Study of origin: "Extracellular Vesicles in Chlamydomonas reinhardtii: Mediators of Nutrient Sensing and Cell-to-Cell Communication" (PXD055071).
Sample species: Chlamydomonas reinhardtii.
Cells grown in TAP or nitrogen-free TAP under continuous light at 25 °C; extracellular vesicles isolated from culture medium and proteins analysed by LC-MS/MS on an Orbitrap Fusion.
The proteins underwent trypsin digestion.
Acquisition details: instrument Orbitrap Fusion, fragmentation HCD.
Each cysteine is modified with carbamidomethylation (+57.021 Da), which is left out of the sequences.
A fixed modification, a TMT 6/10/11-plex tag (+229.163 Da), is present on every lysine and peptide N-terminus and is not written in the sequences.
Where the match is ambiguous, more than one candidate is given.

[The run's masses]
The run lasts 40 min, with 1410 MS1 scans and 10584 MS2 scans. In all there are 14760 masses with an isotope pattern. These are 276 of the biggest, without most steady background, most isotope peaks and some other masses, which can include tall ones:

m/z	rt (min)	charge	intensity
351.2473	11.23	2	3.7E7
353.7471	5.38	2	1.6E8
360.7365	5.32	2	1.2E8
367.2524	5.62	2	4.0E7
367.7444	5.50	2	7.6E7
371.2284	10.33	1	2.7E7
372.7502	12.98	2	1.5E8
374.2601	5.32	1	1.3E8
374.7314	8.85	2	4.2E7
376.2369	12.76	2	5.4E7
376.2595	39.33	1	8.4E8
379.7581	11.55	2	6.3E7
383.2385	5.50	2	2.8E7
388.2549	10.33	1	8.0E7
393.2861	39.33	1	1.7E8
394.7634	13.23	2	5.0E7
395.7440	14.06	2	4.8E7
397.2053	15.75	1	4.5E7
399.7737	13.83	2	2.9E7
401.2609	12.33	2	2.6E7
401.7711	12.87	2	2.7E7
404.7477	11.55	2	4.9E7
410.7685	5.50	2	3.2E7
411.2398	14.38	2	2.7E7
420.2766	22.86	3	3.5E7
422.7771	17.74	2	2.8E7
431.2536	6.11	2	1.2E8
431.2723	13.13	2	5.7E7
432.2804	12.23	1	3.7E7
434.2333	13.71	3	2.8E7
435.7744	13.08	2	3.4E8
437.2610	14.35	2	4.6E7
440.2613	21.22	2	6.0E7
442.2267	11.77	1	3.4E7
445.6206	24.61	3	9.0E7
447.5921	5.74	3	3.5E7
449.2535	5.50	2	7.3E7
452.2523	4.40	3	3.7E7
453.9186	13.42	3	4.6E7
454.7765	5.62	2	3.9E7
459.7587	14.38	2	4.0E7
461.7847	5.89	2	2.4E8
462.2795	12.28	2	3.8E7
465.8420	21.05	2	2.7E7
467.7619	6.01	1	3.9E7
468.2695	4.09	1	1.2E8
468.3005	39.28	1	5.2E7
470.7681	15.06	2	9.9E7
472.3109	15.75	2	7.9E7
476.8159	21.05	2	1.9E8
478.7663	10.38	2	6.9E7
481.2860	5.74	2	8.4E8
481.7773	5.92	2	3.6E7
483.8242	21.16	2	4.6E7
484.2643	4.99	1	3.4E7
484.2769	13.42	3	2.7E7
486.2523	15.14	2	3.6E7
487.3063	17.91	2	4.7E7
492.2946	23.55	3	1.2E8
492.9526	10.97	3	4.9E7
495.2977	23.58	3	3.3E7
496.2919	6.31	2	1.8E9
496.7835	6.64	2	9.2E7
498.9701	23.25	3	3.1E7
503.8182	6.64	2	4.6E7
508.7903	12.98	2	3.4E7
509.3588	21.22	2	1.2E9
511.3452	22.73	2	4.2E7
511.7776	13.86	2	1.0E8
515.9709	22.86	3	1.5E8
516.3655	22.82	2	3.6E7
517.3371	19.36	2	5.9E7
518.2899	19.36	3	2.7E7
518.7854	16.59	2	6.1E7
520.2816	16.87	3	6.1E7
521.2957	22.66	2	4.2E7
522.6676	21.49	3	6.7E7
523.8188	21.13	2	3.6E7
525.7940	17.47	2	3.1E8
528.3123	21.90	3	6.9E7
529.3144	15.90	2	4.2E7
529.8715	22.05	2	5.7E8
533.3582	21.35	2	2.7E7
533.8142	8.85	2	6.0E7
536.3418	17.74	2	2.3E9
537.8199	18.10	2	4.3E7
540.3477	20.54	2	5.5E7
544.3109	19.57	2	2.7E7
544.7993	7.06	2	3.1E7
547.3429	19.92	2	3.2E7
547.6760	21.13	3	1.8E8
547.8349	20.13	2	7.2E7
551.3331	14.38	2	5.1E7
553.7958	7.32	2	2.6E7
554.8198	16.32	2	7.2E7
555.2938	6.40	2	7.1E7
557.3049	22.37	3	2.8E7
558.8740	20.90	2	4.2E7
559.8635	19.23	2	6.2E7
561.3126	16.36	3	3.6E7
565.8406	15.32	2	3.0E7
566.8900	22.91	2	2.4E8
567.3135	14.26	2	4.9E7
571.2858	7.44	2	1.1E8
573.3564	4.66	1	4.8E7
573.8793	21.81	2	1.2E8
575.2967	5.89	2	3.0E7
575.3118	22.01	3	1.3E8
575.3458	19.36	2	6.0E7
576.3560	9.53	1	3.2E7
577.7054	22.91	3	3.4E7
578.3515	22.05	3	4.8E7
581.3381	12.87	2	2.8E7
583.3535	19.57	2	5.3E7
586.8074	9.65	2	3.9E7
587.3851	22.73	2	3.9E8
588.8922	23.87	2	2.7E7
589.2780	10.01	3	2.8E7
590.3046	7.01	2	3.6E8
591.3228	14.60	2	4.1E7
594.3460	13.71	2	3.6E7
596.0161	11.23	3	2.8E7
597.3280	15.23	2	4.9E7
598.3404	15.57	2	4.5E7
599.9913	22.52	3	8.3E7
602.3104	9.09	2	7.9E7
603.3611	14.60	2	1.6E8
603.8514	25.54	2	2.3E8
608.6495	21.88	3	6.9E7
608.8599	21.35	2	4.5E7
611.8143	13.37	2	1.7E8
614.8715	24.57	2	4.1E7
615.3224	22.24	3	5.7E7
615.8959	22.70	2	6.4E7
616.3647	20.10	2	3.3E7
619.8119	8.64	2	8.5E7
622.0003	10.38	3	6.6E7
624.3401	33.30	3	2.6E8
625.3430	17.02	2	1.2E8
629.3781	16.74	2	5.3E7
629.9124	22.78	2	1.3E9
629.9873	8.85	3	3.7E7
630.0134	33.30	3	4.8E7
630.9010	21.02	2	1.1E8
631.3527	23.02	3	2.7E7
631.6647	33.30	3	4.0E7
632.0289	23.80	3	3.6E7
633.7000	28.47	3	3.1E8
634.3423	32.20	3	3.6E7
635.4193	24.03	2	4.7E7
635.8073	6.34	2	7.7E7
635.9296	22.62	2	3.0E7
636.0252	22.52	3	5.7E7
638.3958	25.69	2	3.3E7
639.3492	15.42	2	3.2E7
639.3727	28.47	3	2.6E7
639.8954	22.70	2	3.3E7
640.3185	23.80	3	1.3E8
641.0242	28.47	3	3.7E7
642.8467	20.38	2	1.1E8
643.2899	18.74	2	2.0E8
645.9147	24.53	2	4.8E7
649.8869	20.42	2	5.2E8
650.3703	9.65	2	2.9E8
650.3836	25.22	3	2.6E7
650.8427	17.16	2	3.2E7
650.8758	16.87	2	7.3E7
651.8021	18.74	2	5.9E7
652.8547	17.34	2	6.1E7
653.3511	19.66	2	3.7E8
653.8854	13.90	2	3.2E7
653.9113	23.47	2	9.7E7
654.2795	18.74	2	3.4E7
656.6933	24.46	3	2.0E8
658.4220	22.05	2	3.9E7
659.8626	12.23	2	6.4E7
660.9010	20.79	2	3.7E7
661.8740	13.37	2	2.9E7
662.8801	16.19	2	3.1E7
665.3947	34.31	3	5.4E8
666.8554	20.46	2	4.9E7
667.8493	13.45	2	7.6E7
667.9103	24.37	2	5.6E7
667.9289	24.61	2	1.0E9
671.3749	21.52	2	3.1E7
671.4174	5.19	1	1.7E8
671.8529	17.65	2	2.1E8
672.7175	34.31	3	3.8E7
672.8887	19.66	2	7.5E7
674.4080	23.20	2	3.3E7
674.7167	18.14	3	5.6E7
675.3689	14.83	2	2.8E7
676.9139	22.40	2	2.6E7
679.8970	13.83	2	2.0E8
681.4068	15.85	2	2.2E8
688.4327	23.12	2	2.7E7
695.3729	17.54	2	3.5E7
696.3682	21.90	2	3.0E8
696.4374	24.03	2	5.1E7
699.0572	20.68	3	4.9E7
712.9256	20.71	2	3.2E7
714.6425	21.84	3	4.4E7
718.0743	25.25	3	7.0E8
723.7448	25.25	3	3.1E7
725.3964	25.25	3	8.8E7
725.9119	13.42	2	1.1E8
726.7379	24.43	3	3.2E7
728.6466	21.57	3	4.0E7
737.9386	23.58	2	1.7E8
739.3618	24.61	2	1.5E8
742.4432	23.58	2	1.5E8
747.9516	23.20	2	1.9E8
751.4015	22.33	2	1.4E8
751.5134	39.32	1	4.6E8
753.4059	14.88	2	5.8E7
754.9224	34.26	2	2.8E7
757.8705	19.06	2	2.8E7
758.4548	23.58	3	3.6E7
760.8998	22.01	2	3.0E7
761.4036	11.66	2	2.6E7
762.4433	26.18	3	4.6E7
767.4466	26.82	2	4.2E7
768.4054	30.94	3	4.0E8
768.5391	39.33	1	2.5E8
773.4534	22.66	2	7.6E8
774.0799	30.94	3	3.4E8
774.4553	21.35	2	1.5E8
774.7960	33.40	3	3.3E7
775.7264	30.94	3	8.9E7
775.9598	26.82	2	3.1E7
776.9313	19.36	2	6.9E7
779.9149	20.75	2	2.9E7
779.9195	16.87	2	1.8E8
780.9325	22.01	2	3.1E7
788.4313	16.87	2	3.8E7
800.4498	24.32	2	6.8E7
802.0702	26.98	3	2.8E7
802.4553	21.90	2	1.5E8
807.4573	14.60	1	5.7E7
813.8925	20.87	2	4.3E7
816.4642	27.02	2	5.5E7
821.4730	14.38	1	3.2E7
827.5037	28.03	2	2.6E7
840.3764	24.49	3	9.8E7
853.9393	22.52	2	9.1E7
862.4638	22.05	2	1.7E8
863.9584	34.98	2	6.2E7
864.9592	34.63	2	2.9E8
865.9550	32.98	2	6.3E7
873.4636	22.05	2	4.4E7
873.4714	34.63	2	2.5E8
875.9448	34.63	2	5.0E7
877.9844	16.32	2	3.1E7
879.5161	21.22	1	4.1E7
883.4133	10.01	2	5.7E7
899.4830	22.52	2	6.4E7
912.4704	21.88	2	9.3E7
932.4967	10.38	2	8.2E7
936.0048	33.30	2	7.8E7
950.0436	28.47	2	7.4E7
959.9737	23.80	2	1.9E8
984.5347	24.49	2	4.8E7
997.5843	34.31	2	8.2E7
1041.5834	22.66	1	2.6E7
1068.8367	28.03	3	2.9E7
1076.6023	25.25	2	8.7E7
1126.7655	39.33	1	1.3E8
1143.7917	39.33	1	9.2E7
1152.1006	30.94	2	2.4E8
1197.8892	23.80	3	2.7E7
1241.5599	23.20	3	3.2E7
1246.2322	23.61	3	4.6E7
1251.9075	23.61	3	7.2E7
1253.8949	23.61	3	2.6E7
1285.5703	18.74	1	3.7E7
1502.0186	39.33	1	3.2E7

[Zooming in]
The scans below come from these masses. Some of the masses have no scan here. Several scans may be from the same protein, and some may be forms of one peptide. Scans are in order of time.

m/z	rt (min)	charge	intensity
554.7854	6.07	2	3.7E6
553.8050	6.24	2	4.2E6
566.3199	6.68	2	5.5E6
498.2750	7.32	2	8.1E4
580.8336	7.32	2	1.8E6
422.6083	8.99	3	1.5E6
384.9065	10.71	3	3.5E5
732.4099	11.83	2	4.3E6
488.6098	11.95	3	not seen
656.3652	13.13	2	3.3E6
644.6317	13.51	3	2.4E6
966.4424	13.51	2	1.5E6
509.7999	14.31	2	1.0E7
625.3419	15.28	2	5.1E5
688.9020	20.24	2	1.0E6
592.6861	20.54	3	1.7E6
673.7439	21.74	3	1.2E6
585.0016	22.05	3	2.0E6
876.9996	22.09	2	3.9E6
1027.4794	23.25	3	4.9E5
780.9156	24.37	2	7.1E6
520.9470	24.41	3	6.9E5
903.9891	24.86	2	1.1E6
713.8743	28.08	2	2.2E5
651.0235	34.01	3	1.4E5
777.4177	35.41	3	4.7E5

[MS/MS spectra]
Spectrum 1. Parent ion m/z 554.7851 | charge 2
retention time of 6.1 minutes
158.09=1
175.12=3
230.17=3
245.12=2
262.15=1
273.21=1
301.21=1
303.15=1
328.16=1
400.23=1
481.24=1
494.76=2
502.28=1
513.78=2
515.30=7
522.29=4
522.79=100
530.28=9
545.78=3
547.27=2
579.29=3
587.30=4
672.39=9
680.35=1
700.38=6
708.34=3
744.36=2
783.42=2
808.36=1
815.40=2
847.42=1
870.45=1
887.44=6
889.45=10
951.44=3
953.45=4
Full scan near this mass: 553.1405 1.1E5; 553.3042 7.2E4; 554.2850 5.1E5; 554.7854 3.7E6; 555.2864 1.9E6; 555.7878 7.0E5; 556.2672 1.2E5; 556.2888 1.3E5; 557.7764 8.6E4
First choice: AGGDGIM(ox)SR
Assignment confidence: 99%
Protein: 1,3-beta-glucan synthase (CHLRE_13g574900v5, A0A2K3CZX6)
What each peak is:
- y1-NH3, 158.09
- y1, 175.12
- whole tag, 230.17
- y2-NH3, 245.12
- y2, 262.15
- a1, 273.21
- b1, 301.21
- a4, 502.28
- y5-CH4SO, 515.30
- precursor-CH4SO++, 522.79
- b4, 530.28
- precursor-H2O++, 545.78
- y5, 579.29
- b5, 587.30
- a6, 672.39
- b6, 700.38
- y8-CH4SO, 744.36
- b7-CH4SO, 783.42
- y8, 808.36
- b7, 847.42
- b8-CH4SO, 870.45

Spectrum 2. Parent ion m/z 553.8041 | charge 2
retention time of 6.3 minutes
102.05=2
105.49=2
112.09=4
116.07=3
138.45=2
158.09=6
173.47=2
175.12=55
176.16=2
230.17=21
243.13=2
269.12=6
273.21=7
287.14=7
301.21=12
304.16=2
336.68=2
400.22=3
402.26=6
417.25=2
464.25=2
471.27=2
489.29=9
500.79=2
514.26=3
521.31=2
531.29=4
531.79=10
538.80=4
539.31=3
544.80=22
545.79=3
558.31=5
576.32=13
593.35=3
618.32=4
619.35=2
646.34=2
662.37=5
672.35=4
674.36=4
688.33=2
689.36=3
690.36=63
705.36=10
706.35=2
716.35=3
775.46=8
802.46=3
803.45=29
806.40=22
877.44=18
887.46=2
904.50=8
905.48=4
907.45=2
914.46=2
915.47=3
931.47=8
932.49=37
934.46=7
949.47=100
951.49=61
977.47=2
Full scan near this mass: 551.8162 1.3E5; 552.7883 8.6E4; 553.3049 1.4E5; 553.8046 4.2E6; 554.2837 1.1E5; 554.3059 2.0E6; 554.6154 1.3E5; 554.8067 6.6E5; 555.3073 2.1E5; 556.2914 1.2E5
First choice: ATSSVQER
Assignment confidence: 55%
What each peak is:
- E immonium, 102.05
- R-NH3 immonium, 112.09
- y1-NH3, 158.09
- y1, 175.12
- whole tag, 230.17
- a1, 273.21
- y2-NH3, 287.14
- b1, 301.21
- y2, 304.16
- b2, 402.26
- b3-H2O, 471.27
- b3, 489.29
- y4-NH3, 514.26
- y4, 531.29
- precursor-H2O++, 544.80
- b4-H2O, 558.31
- b4, 576.32
- y5, 618.32
- y6-NH3, 688.33
- y6, 705.36
- a6, 775.46
- b6, 803.45
- y7, 806.40
- a7, 904.50
- b7-NH3, 915.47
- b7, 932.49

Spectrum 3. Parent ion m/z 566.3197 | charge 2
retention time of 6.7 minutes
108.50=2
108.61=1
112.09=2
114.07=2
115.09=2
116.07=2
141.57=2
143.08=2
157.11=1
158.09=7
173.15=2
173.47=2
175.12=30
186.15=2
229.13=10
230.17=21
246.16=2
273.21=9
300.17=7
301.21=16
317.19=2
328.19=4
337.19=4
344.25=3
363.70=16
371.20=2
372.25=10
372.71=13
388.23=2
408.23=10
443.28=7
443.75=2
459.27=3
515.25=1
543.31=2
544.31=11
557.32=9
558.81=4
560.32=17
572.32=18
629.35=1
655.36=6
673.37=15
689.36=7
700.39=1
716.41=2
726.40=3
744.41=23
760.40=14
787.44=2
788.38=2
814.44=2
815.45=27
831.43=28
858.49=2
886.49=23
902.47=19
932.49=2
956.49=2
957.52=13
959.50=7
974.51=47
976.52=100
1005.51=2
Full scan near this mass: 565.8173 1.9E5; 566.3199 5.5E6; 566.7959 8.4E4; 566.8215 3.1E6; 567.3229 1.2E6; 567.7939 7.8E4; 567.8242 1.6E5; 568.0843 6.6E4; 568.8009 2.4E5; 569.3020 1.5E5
First choice: AAAETAAAAR
Assignment confidence: 99%
Protein: 1,3-beta-glucan synthase (CHLRE_13g574900v5, A0A2K3CZX6)
What each peak is:
- R-NH3 immonium, 112.09
- internal AA-CO, 115.09
- internal AA, 143.08
- y1-H2O, 157.11
- y1-NH3, 158.09
- y1, 175.12
- y2-NH3, 229.13
- whole tag, 230.17
- y2, 246.16
- a1, 273.21
- y3-NH3, 300.17
- b1, 301.21
- y3, 317.19
- a2, 344.25
- y4-NH3, 371.20
- b2, 372.25
- y4, 388.23
- b3, 443.28
- y5, 459.27
- precursor-H2O++, 557.32
- y6, 560.32
- b4, 572.32
- b5-H2O, 655.36
- b5, 673.37
- y7, 689.36
- a6, 716.41
- b6-H2O, 726.40
- b6, 744.41
- y8, 760.40
- b7, 815.45
- y9, 831.43
- a8, 858.49
- b8, 886.49
- b9, 957.52

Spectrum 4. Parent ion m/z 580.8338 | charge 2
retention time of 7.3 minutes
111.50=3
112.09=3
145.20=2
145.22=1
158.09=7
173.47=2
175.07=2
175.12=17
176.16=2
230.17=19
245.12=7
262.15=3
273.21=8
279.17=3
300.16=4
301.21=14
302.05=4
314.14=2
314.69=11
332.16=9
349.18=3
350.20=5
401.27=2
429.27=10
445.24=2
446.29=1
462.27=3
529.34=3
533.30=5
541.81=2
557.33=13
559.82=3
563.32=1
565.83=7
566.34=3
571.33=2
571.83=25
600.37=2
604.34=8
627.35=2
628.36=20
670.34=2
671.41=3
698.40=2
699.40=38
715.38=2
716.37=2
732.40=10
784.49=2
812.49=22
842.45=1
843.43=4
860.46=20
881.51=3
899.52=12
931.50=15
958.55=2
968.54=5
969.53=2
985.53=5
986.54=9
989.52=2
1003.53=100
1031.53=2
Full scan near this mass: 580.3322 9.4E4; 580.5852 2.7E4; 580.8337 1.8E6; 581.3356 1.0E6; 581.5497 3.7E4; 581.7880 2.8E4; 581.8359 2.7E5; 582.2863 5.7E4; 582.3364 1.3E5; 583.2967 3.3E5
First choice: AQQAALSSR
Assignment confidence: 99%
Protein: Sodium/potassium exporting P-type ATPase 1 (CHLRE_09g410050v5, A0A2K3DFK1)
What each peak is:
- R-NH3 immonium, 112.09
- y1-NH3, 158.09
- internal SS, 175.07
- y1, 175.12
- whole tag, 230.17
- y2-NH3, 245.12
- y2, 262.15
- a1, 273.21
- b1, 301.21
- y3-NH3, 332.16
- y3, 349.18
- a2, 401.27
- b2, 429.27
- y4-NH3, 445.24
- y4, 462.27
- y5, 533.30
- b3, 557.33
- precursor-H2O++, 571.83
- a4, 600.37
- y6, 604.34
- b4, 628.36
- a5, 671.41
- b5, 699.40
- y7-NH3, 715.38
- y7, 732.40
- a6, 784.49
- b6, 812.49
- y8-H2O, 842.45
- y8-NH3, 843.43
- y8, 860.46
- b7-H2O, 881.51
- b7, 899.52
- b8-H2O, 968.54
- b8-NH3, 969.53

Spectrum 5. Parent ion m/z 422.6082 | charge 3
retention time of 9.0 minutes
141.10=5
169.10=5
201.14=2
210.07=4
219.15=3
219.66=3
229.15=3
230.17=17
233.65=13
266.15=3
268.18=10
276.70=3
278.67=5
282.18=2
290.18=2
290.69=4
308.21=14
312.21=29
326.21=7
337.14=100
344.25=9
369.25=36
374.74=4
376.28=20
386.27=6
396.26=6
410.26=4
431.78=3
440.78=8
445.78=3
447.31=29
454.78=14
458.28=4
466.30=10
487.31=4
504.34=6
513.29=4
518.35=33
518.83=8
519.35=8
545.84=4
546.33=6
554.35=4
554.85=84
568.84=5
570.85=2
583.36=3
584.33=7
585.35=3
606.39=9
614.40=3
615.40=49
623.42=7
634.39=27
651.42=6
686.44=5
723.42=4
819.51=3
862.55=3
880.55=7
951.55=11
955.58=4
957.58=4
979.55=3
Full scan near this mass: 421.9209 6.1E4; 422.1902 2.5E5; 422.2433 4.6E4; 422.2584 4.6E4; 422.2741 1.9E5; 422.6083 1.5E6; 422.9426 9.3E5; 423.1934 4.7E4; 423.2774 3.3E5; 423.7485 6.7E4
First choice: RPPAPAAK
Assignment confidence: 99%
Protein: Sodium/potassium exporting P-type ATPase 1 (CHLRE_09g410050v5, A0A2K3DFK1)
What each peak is:
- whole tag, 230.17
- b2-NH3++, 233.65
- internal PPA, 266.15
- b3-NH3++, 282.18
- b3++, 290.69
- y4++, 308.21
- b4++, 326.21
- b5++, 374.74
- y1, 376.28
- b1, 386.27
- b6++, 410.26
- y7++, 440.78
- b7++, 445.78
- y2, 447.31
- b2-NH3, 466.30
- y3, 518.35
- y4, 615.40
- a4, 623.42
- b4-NH3, 634.39
- b4, 651.42
- y5, 686.44
- b6, 819.51
- y7, 880.55

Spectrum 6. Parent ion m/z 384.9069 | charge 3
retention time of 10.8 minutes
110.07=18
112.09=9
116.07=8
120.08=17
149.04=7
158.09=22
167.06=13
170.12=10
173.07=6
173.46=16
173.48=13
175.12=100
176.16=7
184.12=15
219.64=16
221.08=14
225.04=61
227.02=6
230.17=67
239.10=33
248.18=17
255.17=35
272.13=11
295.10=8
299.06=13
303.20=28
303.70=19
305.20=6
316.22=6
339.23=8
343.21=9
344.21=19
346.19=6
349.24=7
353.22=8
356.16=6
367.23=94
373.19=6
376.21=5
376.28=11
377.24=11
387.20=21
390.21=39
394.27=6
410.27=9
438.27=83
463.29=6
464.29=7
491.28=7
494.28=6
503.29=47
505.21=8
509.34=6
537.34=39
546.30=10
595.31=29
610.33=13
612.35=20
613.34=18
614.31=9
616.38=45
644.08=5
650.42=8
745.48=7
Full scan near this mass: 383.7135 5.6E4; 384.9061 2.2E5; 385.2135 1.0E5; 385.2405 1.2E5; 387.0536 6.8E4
First choice: HAVLLTNR
Assignment confidence: 99%
Protein: RCC1-like domain-containing protein (CHLRE_12g498450v5, A8JGJ7)
What each peak is:
- H immonium, 110.07
- R-NH3 immonium, 112.09
- y1-NH3, 158.09
- y1, 175.12
- b1++, 184.12
- b2++, 219.64
- whole tag, 230.17
- y2-NH3, 272.13
- a1, 339.23
- b1, 367.23
- y3-NH3, 373.19
- y3, 390.21
- a2, 410.27
- b2, 438.27
- y4, 503.29
- a3, 509.34
- b3, 537.34
- y5, 616.38
- b4, 650.42

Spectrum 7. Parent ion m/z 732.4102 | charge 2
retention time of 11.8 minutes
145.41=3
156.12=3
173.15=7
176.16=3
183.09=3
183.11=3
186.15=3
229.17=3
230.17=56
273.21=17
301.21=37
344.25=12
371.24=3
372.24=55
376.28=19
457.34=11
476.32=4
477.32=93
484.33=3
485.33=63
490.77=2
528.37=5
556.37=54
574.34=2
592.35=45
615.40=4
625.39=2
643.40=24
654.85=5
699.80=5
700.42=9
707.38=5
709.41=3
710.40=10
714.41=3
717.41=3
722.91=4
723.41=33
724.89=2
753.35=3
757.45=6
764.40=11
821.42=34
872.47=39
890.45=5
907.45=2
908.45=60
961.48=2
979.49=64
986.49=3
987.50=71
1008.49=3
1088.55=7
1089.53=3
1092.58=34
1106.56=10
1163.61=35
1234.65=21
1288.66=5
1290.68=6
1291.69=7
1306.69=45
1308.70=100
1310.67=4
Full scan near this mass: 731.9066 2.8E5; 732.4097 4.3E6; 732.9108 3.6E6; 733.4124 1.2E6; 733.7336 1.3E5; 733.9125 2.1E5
First choice: AALASGGDDTK
Assignment confidence: 99%
Protein: 1,3-beta-glucan synthase (CHLRE_13g574900v5, A0A2K3CZX6)
What each peak is:
- whole tag, 230.17
- a1, 273.21
- b1, 301.21
- a2, 344.25
- b2, 372.24
- y1, 376.28
- a3, 457.34
- y2, 477.32
- b3, 485.33
- a4, 528.37
- b4, 556.37
- y3-H2O, 574.34
- y3, 592.35
- a5, 615.40
- b5-H2O, 625.39
- b5, 643.40
- b6, 700.42
- y4, 707.38
- precursor-H2O++, 723.41
- b7, 757.45
- y5, 764.40
- y6, 821.42
- b8, 872.47
- y7, 908.45
- y8-H2O, 961.48
- y8, 979.49
- b9, 987.50
- b10, 1088.55
- y9, 1092.58
- y10, 1163.61

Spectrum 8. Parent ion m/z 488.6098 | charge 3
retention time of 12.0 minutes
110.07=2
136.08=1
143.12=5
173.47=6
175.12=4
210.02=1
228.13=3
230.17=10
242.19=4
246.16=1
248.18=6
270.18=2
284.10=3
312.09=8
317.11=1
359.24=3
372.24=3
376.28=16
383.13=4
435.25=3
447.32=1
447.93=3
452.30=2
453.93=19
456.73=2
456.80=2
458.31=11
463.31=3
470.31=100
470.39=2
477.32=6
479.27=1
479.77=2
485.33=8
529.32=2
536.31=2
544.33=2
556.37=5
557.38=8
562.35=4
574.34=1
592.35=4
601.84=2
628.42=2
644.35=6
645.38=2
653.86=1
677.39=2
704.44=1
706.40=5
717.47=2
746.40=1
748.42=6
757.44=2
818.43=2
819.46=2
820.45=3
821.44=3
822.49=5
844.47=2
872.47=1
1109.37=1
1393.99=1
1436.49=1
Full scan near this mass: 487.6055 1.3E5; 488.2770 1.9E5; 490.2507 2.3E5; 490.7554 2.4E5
The same neutral mass as scan 7, in a different charge state and at about the same time. Shared peaks include that scan's b2, b3, b4, b7, b8, y1, y2 and y3.
First choice: AALASGGDDTK
Assignment confidence: 90%
Protein: 1,3-beta-glucan synthase (CHLRE_13g574900v5, A0A2K3CZX6)
What each peak is:
- whole tag, 230.17
- b2, 372.24
- y1, 376.28
- y2, 477.32
- b3, 485.33
- b4, 556.37
- y3-H2O, 574.34
- y3, 592.35
- y5-H2O, 746.40
- b7, 757.44
- a8, 844.47
- b8, 872.47

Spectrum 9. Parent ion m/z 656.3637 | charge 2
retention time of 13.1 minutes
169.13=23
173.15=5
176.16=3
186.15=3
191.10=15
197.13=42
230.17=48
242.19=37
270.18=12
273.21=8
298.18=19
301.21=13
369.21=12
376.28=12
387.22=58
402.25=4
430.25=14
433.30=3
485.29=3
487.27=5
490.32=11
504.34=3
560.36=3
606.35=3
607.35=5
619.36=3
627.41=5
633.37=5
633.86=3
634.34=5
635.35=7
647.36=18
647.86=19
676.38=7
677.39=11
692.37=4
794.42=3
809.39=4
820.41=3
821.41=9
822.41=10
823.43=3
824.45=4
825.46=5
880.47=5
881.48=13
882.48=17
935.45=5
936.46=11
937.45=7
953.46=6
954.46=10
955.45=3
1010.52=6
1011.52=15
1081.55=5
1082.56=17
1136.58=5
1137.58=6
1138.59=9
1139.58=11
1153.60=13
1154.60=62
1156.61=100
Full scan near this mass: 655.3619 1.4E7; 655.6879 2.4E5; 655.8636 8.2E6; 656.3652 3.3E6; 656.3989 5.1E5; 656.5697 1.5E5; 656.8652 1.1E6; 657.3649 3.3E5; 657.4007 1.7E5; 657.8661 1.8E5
First choice: AEGFGENK picked at isotope +2
Assignment confidence: 90%
Protein: 1,3-beta-glucan synthase (CHLRE_13g574900v5, A0A2K3CZX6)
What each peak is:
- whole tag, 230.17
- a1, 273.21
- b1, 301.21
- y1, 376.28
- a2, 402.25
- b2, 430.25
- b3, 487.27
- y2, 490.32
- a4, 606.35
- a4 isotope, 607.35
- y3, 619.36
- b4, 634.34
- b4 isotope, 635.35
- y4, 676.38
- y4 isotope, 677.39
- b6, 820.41
- b6 isotope, 821.41
- b6 2nd isotope, 822.41
- y6, 880.47
- y6 isotope, 881.48
- y6 2nd isotope, 882.48

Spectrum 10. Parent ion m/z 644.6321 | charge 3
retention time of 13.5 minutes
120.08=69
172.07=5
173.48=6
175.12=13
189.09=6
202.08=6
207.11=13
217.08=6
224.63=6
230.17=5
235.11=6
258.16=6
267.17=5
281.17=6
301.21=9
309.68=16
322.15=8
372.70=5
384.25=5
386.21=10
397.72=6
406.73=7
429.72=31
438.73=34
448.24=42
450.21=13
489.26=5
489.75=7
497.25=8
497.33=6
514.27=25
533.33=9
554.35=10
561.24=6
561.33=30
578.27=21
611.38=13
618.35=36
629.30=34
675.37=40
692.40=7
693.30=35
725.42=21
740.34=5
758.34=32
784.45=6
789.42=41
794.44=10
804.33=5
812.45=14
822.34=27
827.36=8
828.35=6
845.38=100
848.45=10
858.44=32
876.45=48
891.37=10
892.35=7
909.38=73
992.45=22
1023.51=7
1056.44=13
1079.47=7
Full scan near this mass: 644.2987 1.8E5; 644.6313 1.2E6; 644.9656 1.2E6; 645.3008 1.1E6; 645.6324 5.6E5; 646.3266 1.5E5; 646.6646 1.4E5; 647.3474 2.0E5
First choice: AM(ox)LGGNSFSEDQQM(ox)R
Assignment confidence: 99%
Protein: 1,3-beta-glucan synthase (CHLRE_13g574900v5, A0A2K3CZX6)
What each peak is:
- F immonium, 120.08
- internal GN, 172.07
- y1, 175.12
- internal NS, 202.08
- internal SF-CO, 207.11
- whole tag, 230.17
- internal SF, 235.11
- y2-CH4SO, 258.16
- b1, 301.21
- y2, 322.15
- b2-CH4SO, 384.25
- y3-CH4SO, 386.21
- b2, 448.24
- y3, 450.21
- b3-CH4SO, 497.33
- y4-CH4SO, 514.27
- a3, 533.33
- b4-CH4SO, 554.35
- y4-NH3, 561.24
- b3, 561.33
- y4, 578.27
- b5-CH4SO, 611.38
- b4, 618.35
- y5-CH4SO, 629.30
- b5, 675.37
- y5, 693.30
- b6-CH4SO, 725.42
- y6-CH4SO, 758.34
- b6, 789.42
- y6-H2O, 804.33
- b7-CH4SO, 812.45
- y6, 822.34
- y7-CH4SO, 845.38
- a7, 848.45
- b7-H2O, 858.44
- b7, 876.45
- y7-H2O, 891.37
- y7-NH3, 892.35
- y7, 909.38
- y8-CH4SO, 992.45
- b8, 1023.51
- y8, 1056.44
- y9-CH4SO, 1079.47

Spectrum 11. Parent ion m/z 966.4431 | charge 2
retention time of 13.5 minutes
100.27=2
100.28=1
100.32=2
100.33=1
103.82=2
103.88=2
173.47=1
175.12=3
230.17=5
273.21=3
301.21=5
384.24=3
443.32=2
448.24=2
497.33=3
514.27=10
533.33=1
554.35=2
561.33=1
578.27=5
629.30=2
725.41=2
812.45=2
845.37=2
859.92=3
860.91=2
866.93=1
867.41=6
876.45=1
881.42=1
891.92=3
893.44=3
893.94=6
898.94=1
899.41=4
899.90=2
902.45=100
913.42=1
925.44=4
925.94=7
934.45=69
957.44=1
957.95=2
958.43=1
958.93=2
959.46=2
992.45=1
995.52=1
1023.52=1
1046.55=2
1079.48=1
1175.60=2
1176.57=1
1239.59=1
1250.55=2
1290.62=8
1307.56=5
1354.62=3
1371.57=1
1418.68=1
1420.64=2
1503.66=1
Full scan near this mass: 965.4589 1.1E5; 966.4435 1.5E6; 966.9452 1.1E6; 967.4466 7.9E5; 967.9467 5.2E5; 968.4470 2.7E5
The same neutral mass as scan 10, in a different charge state and at about the same time. The peaks in common include scan 10's b1, b2, b3, b7, b8, y1 and y4.
First choice: AM(ox)LGGNSFSEDQQM(ox)R
Assignment confidence: 90%
Protein: 1,3-beta-glucan synthase (CHLRE_13g574900v5, A0A2K3CZX6)
What each peak is:
- y1, 175.12
- whole tag, 230.17
- a1, 273.21
- b1, 301.21
- b2-CH4SO, 384.24
- b2, 448.24
- b3-CH4SO, 497.33
- y4-CH4SO, 514.27
- a3, 533.33
- b4-CH4SO, 554.35
- b3, 561.33
- y4, 578.27
- y5-CH4SO, 629.30
- b6-CH4SO, 725.41
- b7-CH4SO, 812.45
- y7-CH4SO, 845.37
- b7, 876.45
- precursor-CH4SO++, 934.45
- precursor-H2O++, 957.44
- precursor-H2O++ isotope, 957.95
- y8-CH4SO, 992.45
- a8, 995.52
- b8, 1023.52
- b9-CH4SO, 1046.55
- y9-CH4SO, 1079.48
- b10, 1239.59
- y11-CH4SO, 1250.55
- b11-CH4SO, 1290.62
- y12-CH4SO, 1307.56
- b11, 1354.62
- y12, 1371.57
- b12-CH4SO, 1418.68
- y13-CH4SO, 1420.64

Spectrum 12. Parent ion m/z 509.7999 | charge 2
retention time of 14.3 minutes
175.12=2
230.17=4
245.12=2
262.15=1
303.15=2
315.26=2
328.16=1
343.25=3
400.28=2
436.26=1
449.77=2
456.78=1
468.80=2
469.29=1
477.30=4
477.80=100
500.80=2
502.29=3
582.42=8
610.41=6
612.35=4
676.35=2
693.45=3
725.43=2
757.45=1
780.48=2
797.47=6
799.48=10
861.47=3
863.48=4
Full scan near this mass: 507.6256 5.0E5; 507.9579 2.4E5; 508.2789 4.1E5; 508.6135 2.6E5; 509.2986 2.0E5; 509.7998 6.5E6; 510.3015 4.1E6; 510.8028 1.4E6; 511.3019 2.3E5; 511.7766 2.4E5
First choice: LGPIM(ox)SR
Assignment confidence: 90%
Protein: 1,3-beta-glucan synthase (CHLRE_13g574900v5, A0A2K3CZX6)
What each peak is:
- y1, 175.12
- whole tag, 230.17
- y2-NH3, 245.12
- y2, 262.15
- a1, 315.26
- b1, 343.25
- b2, 400.28
- precursor-CH4SO++, 477.80
- precursor-H2O++, 500.80
- a4, 582.42
- b4, 610.41
- y6-CH4SO, 612.35
- y6, 676.35
- b5-CH4SO, 693.45
- b5, 757.45

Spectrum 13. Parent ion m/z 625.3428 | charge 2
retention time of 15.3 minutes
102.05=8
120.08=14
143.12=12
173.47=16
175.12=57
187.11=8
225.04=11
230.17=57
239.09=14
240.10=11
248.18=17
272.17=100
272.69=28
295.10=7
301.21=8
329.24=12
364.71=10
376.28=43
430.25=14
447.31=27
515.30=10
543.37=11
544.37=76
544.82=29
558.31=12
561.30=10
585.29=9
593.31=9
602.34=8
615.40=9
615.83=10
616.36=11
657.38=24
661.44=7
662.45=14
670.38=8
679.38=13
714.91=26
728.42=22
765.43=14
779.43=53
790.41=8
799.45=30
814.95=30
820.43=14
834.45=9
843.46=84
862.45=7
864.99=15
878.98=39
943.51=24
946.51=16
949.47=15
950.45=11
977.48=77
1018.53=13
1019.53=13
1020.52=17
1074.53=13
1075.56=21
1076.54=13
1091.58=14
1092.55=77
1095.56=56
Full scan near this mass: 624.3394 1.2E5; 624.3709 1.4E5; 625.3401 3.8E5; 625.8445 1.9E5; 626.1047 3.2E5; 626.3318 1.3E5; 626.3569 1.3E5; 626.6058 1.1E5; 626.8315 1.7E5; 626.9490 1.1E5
First choice: AEQVAAFER
Assignment confidence: 99%
Protein: C962R-like N-terminal AEP domain-containing protein (CHLRE_01g014700v5, A0A2K3E5N8)
What each peak is:
- E immonium, 102.05
- F immonium, 120.08
- y1, 175.12
- whole tag, 230.17
- b1, 301.21
- b2, 430.25
- b3, 558.31
- y5, 593.31
- b4, 657.38
- b5, 728.42
- b6, 799.45
- y7, 820.43
- b7, 946.51
- y8, 949.47
- b8, 1075.56

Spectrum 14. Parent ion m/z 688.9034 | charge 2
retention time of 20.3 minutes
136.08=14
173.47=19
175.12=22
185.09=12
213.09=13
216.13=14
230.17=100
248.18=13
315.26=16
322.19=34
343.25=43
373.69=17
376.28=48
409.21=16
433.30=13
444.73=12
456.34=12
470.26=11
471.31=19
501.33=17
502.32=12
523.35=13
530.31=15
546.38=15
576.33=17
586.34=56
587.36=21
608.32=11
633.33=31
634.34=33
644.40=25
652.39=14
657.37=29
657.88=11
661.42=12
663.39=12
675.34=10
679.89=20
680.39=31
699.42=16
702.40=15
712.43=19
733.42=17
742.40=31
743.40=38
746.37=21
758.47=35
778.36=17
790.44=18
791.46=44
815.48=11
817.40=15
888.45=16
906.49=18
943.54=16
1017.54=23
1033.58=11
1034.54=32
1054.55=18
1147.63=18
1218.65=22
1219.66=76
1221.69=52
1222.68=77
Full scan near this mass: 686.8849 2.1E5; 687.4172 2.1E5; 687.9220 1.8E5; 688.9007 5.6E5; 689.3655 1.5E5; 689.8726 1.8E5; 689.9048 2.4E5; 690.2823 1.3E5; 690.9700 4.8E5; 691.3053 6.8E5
First choice: LQDFGPNK
Assignment confidence: 99%
Protein: Sodium/potassium exporting P-type ATPase 1 (CHLRE_09g410050v5, A0A2K3DFK1)
What each peak is:
- whole tag, 230.17
- a1, 315.26
- b1, 343.25
- y1, 376.28
- b2, 471.31
- b3, 586.34
- y3, 587.36
- y4, 644.40
- precursor-H2O++, 679.89
- precursor-NH3++, 680.39
- b4, 733.42
- b5, 790.44
- y5, 791.46
- y6, 906.49
- y7, 1034.54

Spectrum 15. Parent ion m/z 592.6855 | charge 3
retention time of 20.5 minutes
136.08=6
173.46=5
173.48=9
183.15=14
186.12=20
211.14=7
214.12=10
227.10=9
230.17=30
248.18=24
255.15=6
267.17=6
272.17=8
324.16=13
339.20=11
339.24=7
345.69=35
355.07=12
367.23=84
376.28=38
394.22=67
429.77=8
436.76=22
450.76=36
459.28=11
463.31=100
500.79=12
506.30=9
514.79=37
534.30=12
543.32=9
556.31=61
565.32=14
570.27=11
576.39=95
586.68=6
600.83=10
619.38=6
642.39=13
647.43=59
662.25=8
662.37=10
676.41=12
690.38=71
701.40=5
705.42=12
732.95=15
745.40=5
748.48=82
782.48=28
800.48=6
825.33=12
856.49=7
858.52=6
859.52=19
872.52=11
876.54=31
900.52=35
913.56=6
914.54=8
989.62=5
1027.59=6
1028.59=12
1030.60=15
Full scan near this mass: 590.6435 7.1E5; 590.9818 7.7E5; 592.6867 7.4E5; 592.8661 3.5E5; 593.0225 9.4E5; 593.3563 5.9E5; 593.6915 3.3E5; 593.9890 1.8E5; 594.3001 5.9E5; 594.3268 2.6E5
First choice: HPPEPLQTALSK
Assignment confidence: 99%
Protein: 1,3-beta-glucan synthase (CHLRE_13g574900v5, A0A2K3CZX6)
What each peak is:
- internal PL-CO, 183.15
- internal PL, 211.14
- internal PE, 227.10
- whole tag, 230.17
- internal PPE, 324.16
- a1, 339.24
- b4++, 345.69
- b1, 367.23
- y1, 376.28
- b5++, 394.22
- y6-H2O++, 429.77
- b6++, 450.76
- y2, 463.31
- b7++, 514.79
- internal PPEPL, 534.30
- b3-H2O, 543.32
- b8-H2O++, 556.31
- b8++, 565.32
- y3, 576.39
- b9++, 600.83
- y4, 647.43
- b4, 690.38
- y11++, 705.42
- y5, 748.48
- y6-H2O, 858.52
- y6-NH3, 859.52
- a6, 872.52
- y6, 876.54
- b6, 900.52
- y7, 989.62

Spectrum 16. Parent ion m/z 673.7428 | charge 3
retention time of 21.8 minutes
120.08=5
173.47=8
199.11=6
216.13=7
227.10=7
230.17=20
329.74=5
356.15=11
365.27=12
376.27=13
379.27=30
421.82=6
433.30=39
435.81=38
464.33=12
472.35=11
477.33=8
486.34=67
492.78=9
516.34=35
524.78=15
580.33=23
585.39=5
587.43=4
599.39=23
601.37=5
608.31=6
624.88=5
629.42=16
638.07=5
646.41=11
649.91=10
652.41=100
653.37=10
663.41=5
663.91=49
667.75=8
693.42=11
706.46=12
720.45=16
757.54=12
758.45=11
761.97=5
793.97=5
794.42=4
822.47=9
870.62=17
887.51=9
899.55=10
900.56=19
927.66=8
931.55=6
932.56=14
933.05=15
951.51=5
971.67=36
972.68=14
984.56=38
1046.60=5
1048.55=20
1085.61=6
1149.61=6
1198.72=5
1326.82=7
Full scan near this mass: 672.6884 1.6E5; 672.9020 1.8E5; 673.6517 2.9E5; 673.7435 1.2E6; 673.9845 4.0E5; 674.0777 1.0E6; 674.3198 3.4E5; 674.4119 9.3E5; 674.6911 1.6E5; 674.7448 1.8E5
First choice: KAVLTPEEIM(ox)GK
Assignment confidence: 99%
Protein: 1,3-beta-glucan synthase (CHLRE_13g574900v5, A0A2K3CZX6)
What each peak is:
- internal TP, 199.11
- internal PE, 227.10
- whole tag, 230.17
- b2++, 329.74
- internal PEE, 356.15
- y1, 376.27
- b3++, 379.27
- y2, 433.30
- b4++, 435.81
- b5-H2O++, 477.33
- b5++, 486.34
- y7-CH4SO++, 492.78
- y3-CH4SO, 516.34
- y7++, 524.78
- y3, 580.33
- b1, 587.43
- b7++, 599.39
- y4-CH4SO, 629.42
- precursor-CH4SO+++, 652.41
- b8++, 663.91
- precursor-H2O+++, 667.75
- y4, 693.42
- b9++, 720.45
- b3, 757.54
- b10++, 793.97
- y5, 822.47
- b4, 870.62
- y6-CH4SO, 887.51
- y6, 951.51
- b5, 971.67
- y7-CH4SO, 984.56
- y7, 1048.55
- y8-CH4SO, 1085.61
- y8, 1149.61

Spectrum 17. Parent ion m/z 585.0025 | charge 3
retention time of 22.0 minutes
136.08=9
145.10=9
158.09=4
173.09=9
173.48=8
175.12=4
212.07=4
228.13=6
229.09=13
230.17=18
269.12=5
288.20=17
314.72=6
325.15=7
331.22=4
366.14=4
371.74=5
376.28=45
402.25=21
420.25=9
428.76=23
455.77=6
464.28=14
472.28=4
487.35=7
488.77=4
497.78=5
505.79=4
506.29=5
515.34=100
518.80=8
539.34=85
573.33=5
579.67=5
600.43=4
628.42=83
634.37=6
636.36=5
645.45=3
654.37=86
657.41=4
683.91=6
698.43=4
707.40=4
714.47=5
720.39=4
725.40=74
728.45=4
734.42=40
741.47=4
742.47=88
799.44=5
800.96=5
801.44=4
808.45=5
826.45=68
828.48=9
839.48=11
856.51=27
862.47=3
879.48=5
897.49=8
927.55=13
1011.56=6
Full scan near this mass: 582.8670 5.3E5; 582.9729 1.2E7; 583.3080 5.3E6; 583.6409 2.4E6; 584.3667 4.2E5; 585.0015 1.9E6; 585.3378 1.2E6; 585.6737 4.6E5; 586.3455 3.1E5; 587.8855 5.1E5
First choice: TALLNNATADYK
Assignment confidence: 99%
Protein: 1,3-beta-glucan synthase (CHLRE_13g574900v5, A0A2K3CZX6)
What each peak is:
- Y immonium, 136.08
- internal AT-CO, 145.10
- internal AT, 173.09
- internal LN, 228.13
- internal NN, 229.09
- whole tag, 230.17
- b1, 331.22
- y1, 376.28
- b2, 402.25
- a3, 487.35
- b3, 515.34
- y2, 539.34
- a4, 600.43
- b4, 628.42
- y3-H2O, 636.36
- y3, 654.37
- a5, 714.47
- y4, 725.40
- b5, 742.47
- y5-H2O, 808.45
- y5, 826.45
- b6-NH3, 839.48
- b6, 856.51
- y6-H2O, 879.48
- y6, 897.49
- b7, 927.55

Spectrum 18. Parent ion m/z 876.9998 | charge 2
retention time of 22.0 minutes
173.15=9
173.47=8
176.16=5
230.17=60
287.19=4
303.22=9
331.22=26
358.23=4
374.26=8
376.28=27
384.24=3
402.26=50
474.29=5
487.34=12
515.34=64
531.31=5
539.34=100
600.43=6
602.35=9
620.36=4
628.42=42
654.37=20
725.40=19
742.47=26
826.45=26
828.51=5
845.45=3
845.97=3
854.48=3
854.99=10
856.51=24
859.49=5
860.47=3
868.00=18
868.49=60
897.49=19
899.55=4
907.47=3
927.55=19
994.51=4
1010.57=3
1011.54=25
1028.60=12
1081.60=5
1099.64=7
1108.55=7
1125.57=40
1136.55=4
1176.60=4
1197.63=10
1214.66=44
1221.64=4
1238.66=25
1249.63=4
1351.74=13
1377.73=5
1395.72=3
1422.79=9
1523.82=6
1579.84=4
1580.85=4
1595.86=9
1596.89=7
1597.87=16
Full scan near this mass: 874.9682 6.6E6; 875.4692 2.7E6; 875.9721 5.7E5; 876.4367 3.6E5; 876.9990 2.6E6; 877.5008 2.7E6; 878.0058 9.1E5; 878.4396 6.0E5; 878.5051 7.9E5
The same neutral mass as scan 17, in a different charge state and at about the same time. Recurring here: that scan's b6, b7, y1, y2, y3, y4, y5 and y6.
First choice: TALLNNATADYK
Assignment confidence: 99%
Protein: 1,3-beta-glucan synthase (CHLRE_13g574900v5, A0A2K3CZX6)
What each peak is:
- whole tag, 230.17
- a1, 303.22
- b1, 331.22
- a2, 374.26
- y1, 376.28
- b2-H2O, 384.24
- b2, 402.26
- a3, 487.34
- b3, 515.34
- y2, 539.34
- a4, 600.43
- b4, 628.42
- y3, 654.37
- y4, 725.40
- b5, 742.47
- y5, 826.45
- a6, 828.51
- b6, 856.51
- precursor-H2O++, 868.00
- precursor-NH3++, 868.49
- y6, 897.49
- a7, 899.55
- b7, 927.55
- y7-NH3, 994.51
- y7, 1011.54
- b8, 1028.60
- b9, 1099.64
- y8-NH3, 1108.55
- y8, 1125.57
- b10-NH3, 1197.63
- b10, 1214.66
- y9-NH3, 1221.64
- y9, 1238.66
- y10, 1351.74
- b11, 1377.73
- y11, 1422.79

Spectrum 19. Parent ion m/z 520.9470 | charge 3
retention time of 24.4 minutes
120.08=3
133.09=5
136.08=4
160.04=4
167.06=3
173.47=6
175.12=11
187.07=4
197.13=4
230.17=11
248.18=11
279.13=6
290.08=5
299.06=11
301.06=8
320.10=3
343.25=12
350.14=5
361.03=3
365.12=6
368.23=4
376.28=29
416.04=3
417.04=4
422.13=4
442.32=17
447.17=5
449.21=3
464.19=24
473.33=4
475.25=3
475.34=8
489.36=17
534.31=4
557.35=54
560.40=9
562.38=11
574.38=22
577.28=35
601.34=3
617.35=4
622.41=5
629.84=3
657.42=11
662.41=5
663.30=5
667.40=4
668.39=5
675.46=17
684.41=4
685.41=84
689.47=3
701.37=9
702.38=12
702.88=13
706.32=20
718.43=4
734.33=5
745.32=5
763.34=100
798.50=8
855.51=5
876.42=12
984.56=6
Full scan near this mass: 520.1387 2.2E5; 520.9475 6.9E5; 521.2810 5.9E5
First choice: LVDQLGEICER
Assignment confidence: 99%
Protein: 1,3-beta-glucan synthase (CHLRE_13g574900v5, A0A2K3CZX6)
What each peak is:
- y1, 175.12
- internal GE, 187.07
- whole tag, 230.17
- internal CE, 290.08
- b1, 343.25
- b2, 442.32
- y3-NH3, 447.17
- y3, 464.19
- b3, 557.35
- y4, 577.28
- a4, 657.42
- b4-H2O, 667.40
- b4-NH3, 668.39
- b4, 685.41
- y5, 706.32
- y6, 763.34
- b5, 798.50
- b6, 855.51
- y7, 876.42
- b7, 984.56

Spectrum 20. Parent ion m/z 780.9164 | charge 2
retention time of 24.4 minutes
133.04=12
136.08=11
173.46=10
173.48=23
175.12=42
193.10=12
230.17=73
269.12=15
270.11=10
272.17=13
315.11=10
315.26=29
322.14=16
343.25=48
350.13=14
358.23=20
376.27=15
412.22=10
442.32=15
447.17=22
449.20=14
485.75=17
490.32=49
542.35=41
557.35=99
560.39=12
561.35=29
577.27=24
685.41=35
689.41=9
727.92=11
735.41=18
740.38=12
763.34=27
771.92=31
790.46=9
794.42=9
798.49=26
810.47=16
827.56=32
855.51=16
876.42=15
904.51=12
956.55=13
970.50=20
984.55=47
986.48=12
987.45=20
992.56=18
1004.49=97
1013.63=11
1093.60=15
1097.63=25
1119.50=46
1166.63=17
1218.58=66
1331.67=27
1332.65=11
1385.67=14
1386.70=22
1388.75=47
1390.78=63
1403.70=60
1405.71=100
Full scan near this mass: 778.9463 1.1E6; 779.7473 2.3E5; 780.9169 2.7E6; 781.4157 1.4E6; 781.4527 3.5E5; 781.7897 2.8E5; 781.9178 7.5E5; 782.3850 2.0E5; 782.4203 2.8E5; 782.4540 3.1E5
The same neutral mass as scan 19, at another charge and at about the same time. Shared peaks include that scan's b4, b5, b6, b7, y1, y4, y6 and y7.
First choice: LVDQLGEICER
Assignment confidence: 99%
Protein: 1,3-beta-glucan synthase (CHLRE_13g574900v5, A0A2K3CZX6)
What each peak is:
- C(cam) immonium, 133.04
- y1, 175.12
- whole tag, 230.17
- a1, 315.26
- b1, 343.25
- b2, 442.32
- y3-NH3, 447.17
- b3, 557.35
- y4, 577.27
- b4, 685.41
- y6, 763.34
- precursor-H2O++, 771.92
- b5, 798.49
- b6, 855.51
- y7, 876.42
- a7, 956.55
- b7, 984.55
- y8-H2O, 986.48
- y8-NH3, 987.45
- y8, 1004.49
- b8, 1097.63
- y9, 1119.50
- y10, 1218.58
- b10, 1386.70

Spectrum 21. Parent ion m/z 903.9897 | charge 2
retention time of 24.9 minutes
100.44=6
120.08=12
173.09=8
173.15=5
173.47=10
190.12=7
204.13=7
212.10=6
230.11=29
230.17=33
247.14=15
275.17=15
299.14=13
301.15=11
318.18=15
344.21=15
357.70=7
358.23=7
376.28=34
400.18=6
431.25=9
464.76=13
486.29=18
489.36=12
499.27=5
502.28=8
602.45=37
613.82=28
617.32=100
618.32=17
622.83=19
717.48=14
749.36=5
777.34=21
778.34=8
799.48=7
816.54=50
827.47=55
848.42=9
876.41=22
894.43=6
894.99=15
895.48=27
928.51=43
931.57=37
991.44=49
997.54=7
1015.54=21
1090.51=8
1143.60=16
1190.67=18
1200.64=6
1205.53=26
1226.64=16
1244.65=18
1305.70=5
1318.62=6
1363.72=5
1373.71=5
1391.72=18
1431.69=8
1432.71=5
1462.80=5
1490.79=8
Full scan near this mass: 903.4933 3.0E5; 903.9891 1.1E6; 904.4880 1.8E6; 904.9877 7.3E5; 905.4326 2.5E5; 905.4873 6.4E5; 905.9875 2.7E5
First choice: no reliable match

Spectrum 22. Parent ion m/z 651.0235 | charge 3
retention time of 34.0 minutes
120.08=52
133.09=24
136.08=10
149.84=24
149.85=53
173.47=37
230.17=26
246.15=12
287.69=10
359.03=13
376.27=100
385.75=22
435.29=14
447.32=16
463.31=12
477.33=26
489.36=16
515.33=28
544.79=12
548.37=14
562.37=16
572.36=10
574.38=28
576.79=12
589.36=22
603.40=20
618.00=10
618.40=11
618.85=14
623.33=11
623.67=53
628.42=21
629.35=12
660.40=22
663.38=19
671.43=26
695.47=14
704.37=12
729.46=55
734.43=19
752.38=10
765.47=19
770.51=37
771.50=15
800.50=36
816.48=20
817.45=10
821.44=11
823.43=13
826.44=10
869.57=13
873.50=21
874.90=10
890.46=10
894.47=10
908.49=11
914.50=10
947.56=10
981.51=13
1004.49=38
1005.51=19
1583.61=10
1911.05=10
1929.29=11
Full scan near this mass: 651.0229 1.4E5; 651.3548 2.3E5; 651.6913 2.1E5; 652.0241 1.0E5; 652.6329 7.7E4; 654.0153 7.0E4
First choice: M(ox)VLADDNFATIVAAVR
Assignment confidence: 95%
Protein: Sodium/potassium exporting P-type ATPase 1 (CHLRE_09g410050v5, A0A2K3DFK1)
What each peak is:
- F immonium, 120.08
- whole tag, 230.17
- y5, 515.33
- b3, 589.36
- y6, 628.42
- b4, 660.40
- y7, 729.46
- y8, 800.50
- b6, 890.46
- y9, 947.56
- b7, 1004.49

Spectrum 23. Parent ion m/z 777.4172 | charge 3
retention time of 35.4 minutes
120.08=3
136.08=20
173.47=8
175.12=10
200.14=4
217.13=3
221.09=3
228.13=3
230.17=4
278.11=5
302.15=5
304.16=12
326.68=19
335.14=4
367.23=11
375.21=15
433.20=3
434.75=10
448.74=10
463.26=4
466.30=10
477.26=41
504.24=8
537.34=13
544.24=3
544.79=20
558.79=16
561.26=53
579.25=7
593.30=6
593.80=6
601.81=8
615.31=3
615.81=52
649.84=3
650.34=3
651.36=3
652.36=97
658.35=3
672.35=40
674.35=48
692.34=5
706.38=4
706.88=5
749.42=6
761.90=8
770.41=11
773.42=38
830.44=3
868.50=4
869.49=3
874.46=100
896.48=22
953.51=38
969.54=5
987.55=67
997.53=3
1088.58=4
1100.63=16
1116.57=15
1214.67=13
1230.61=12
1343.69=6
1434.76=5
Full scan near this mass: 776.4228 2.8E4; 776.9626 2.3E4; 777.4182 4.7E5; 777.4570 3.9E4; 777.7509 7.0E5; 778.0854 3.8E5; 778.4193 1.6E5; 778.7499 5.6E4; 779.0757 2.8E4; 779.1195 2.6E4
First choice: HVADPFGYNLLTVLGAEER
Assignment confidence: 99%
Protein: Chlorophyll a-b binding protein, chloroplastic (lhcb5, Q9FEK6)
What each peak is:
- F immonium, 120.08
- Y immonium, 136.08
- y1, 175.12
- internal NL-CO, 200.14
- internal GY, 221.09
- internal NL, 228.13
- whole tag, 230.17
- internal YN, 278.11
- internal PFG, 302.15
- y2, 304.16
- b4++, 326.68
- internal GYN, 335.14
- b1, 367.23
- b5++, 375.21
- y3, 433.20
- b6++, 448.74
- b2, 466.30
- b7++, 477.26
- y4, 504.24
- b3, 537.34
- y5-NH3, 544.24
- b8++, 558.79
- y5, 561.26
- internal PFGYN, 579.25
- b9++, 615.81
- b4, 652.36
- b10++, 672.35
- y6, 674.35
- internal PFGYNL, 692.34
- b5, 749.42
- b12-H2O++, 770.41
- y7, 773.42
- a6, 868.50
- y8, 874.46
- b6, 896.48
- b7, 953.51
- y9-H2O, 969.54
- y9, 987.55
- a8, 1088.58
- y10, 1100.63
- b8, 1116.57
- y11, 1214.67
- b9, 1230.61
- b10, 1343.69
- y13, 1434.76

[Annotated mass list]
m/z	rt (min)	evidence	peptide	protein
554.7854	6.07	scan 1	AGGDGIM(ox)SR	1,3-beta-glucan synthase (A0A2K3CZX6)
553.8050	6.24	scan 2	ATSSVQER (uncertain)	-
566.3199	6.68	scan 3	AAAETAAAAR	1,3-beta-glucan synthase (A0A2K3CZX6)
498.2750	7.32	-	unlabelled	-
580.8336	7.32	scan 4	AQQAALSSR	Sodium/potassium exporting P-type ATPase 1 (A0A2K3DFK1)
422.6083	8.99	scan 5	RPPAPAAK	Sodium/potassium exporting P-type ATPase 1 (A0A2K3DFK1)
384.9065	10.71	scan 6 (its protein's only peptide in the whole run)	HAVLLTNR	RCC1-like domain-containing protein (A8JGJ7) (rests on one peptide)
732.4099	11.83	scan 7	AALASGGDDTK	1,3-beta-glucan synthase (A0A2K3CZX6)
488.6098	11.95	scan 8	AALASGGDDTK	1,3-beta-glucan synthase (A0A2K3CZX6)
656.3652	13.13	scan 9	AEGFGENK picked at isotope +2	1,3-beta-glucan synthase (A0A2K3CZX6)
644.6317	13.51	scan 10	AM(ox)LGGNSFSEDQQM(ox)R	1,3-beta-glucan synthase (A0A2K3CZX6)
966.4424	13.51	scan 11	AM(ox)LGGNSFSEDQQM(ox)R	1,3-beta-glucan synthase (A0A2K3CZX6)
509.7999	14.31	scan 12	LGPIM(ox)SR	1,3-beta-glucan synthase (A0A2K3CZX6)
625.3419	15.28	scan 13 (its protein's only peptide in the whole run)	AEQVAAFER	C962R-like N-terminal AEP domain-containing protein (A0A2K3E5N8) (rests on one peptide)
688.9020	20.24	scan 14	LQDFGPNK	Sodium/potassium exporting P-type ATPase 1 (A0A2K3DFK1)
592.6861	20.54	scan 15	HPPEPLQTALSK	1,3-beta-glucan synthase (A0A2K3CZX6)
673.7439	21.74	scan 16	KAVLTPEEIM(ox)GK	1,3-beta-glucan synthase (A0A2K3CZX6)
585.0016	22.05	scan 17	TALLNNATADYK	1,3-beta-glucan synthase (A0A2K3CZX6)
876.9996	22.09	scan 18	TALLNNATADYK	1,3-beta-glucan synthase (A0A2K3CZX6)
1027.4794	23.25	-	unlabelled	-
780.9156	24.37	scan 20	LVDQLGEICER	1,3-beta-glucan synthase (A0A2K3CZX6)
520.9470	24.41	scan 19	LVDQLGEICER	1,3-beta-glucan synthase (A0A2K3CZX6)
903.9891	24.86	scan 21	unlabelled	-
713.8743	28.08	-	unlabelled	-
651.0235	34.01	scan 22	M(ox)VLADDNFATIVAAVR	Sodium/potassium exporting P-type ATPase 1 (A0A2K3DFK1)
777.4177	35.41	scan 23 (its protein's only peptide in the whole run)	HVADPFGYNLLTVLGAEER	lhcb5 (rests on one peptide)

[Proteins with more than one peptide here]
- Scans 1, 3, 7, 8, 9, 10, 11, 12, 15, 16, 17, 18, 19 and 20: 10 peptides of 1,3-beta-glucan synthase (CHLRE_13g574900v5, A0A2K3CZX6). These scans cover residues 30-44, 472-478, 671-682, 705-712, 993-1004, 1457-1466, 1515-1525, 2120-2128, 2467-2477 and 2549-2560 of its 3592 residues.
- Scans 4, 5, 14 and 22: 4 peptides of Sodium/potassium exporting P-type ATPase 1 (CHLRE_09g410050v5, A0A2K3DFK1). These scans cover residues 98-105, 614-622, 667-674 and 837-852 of its 1205 residues.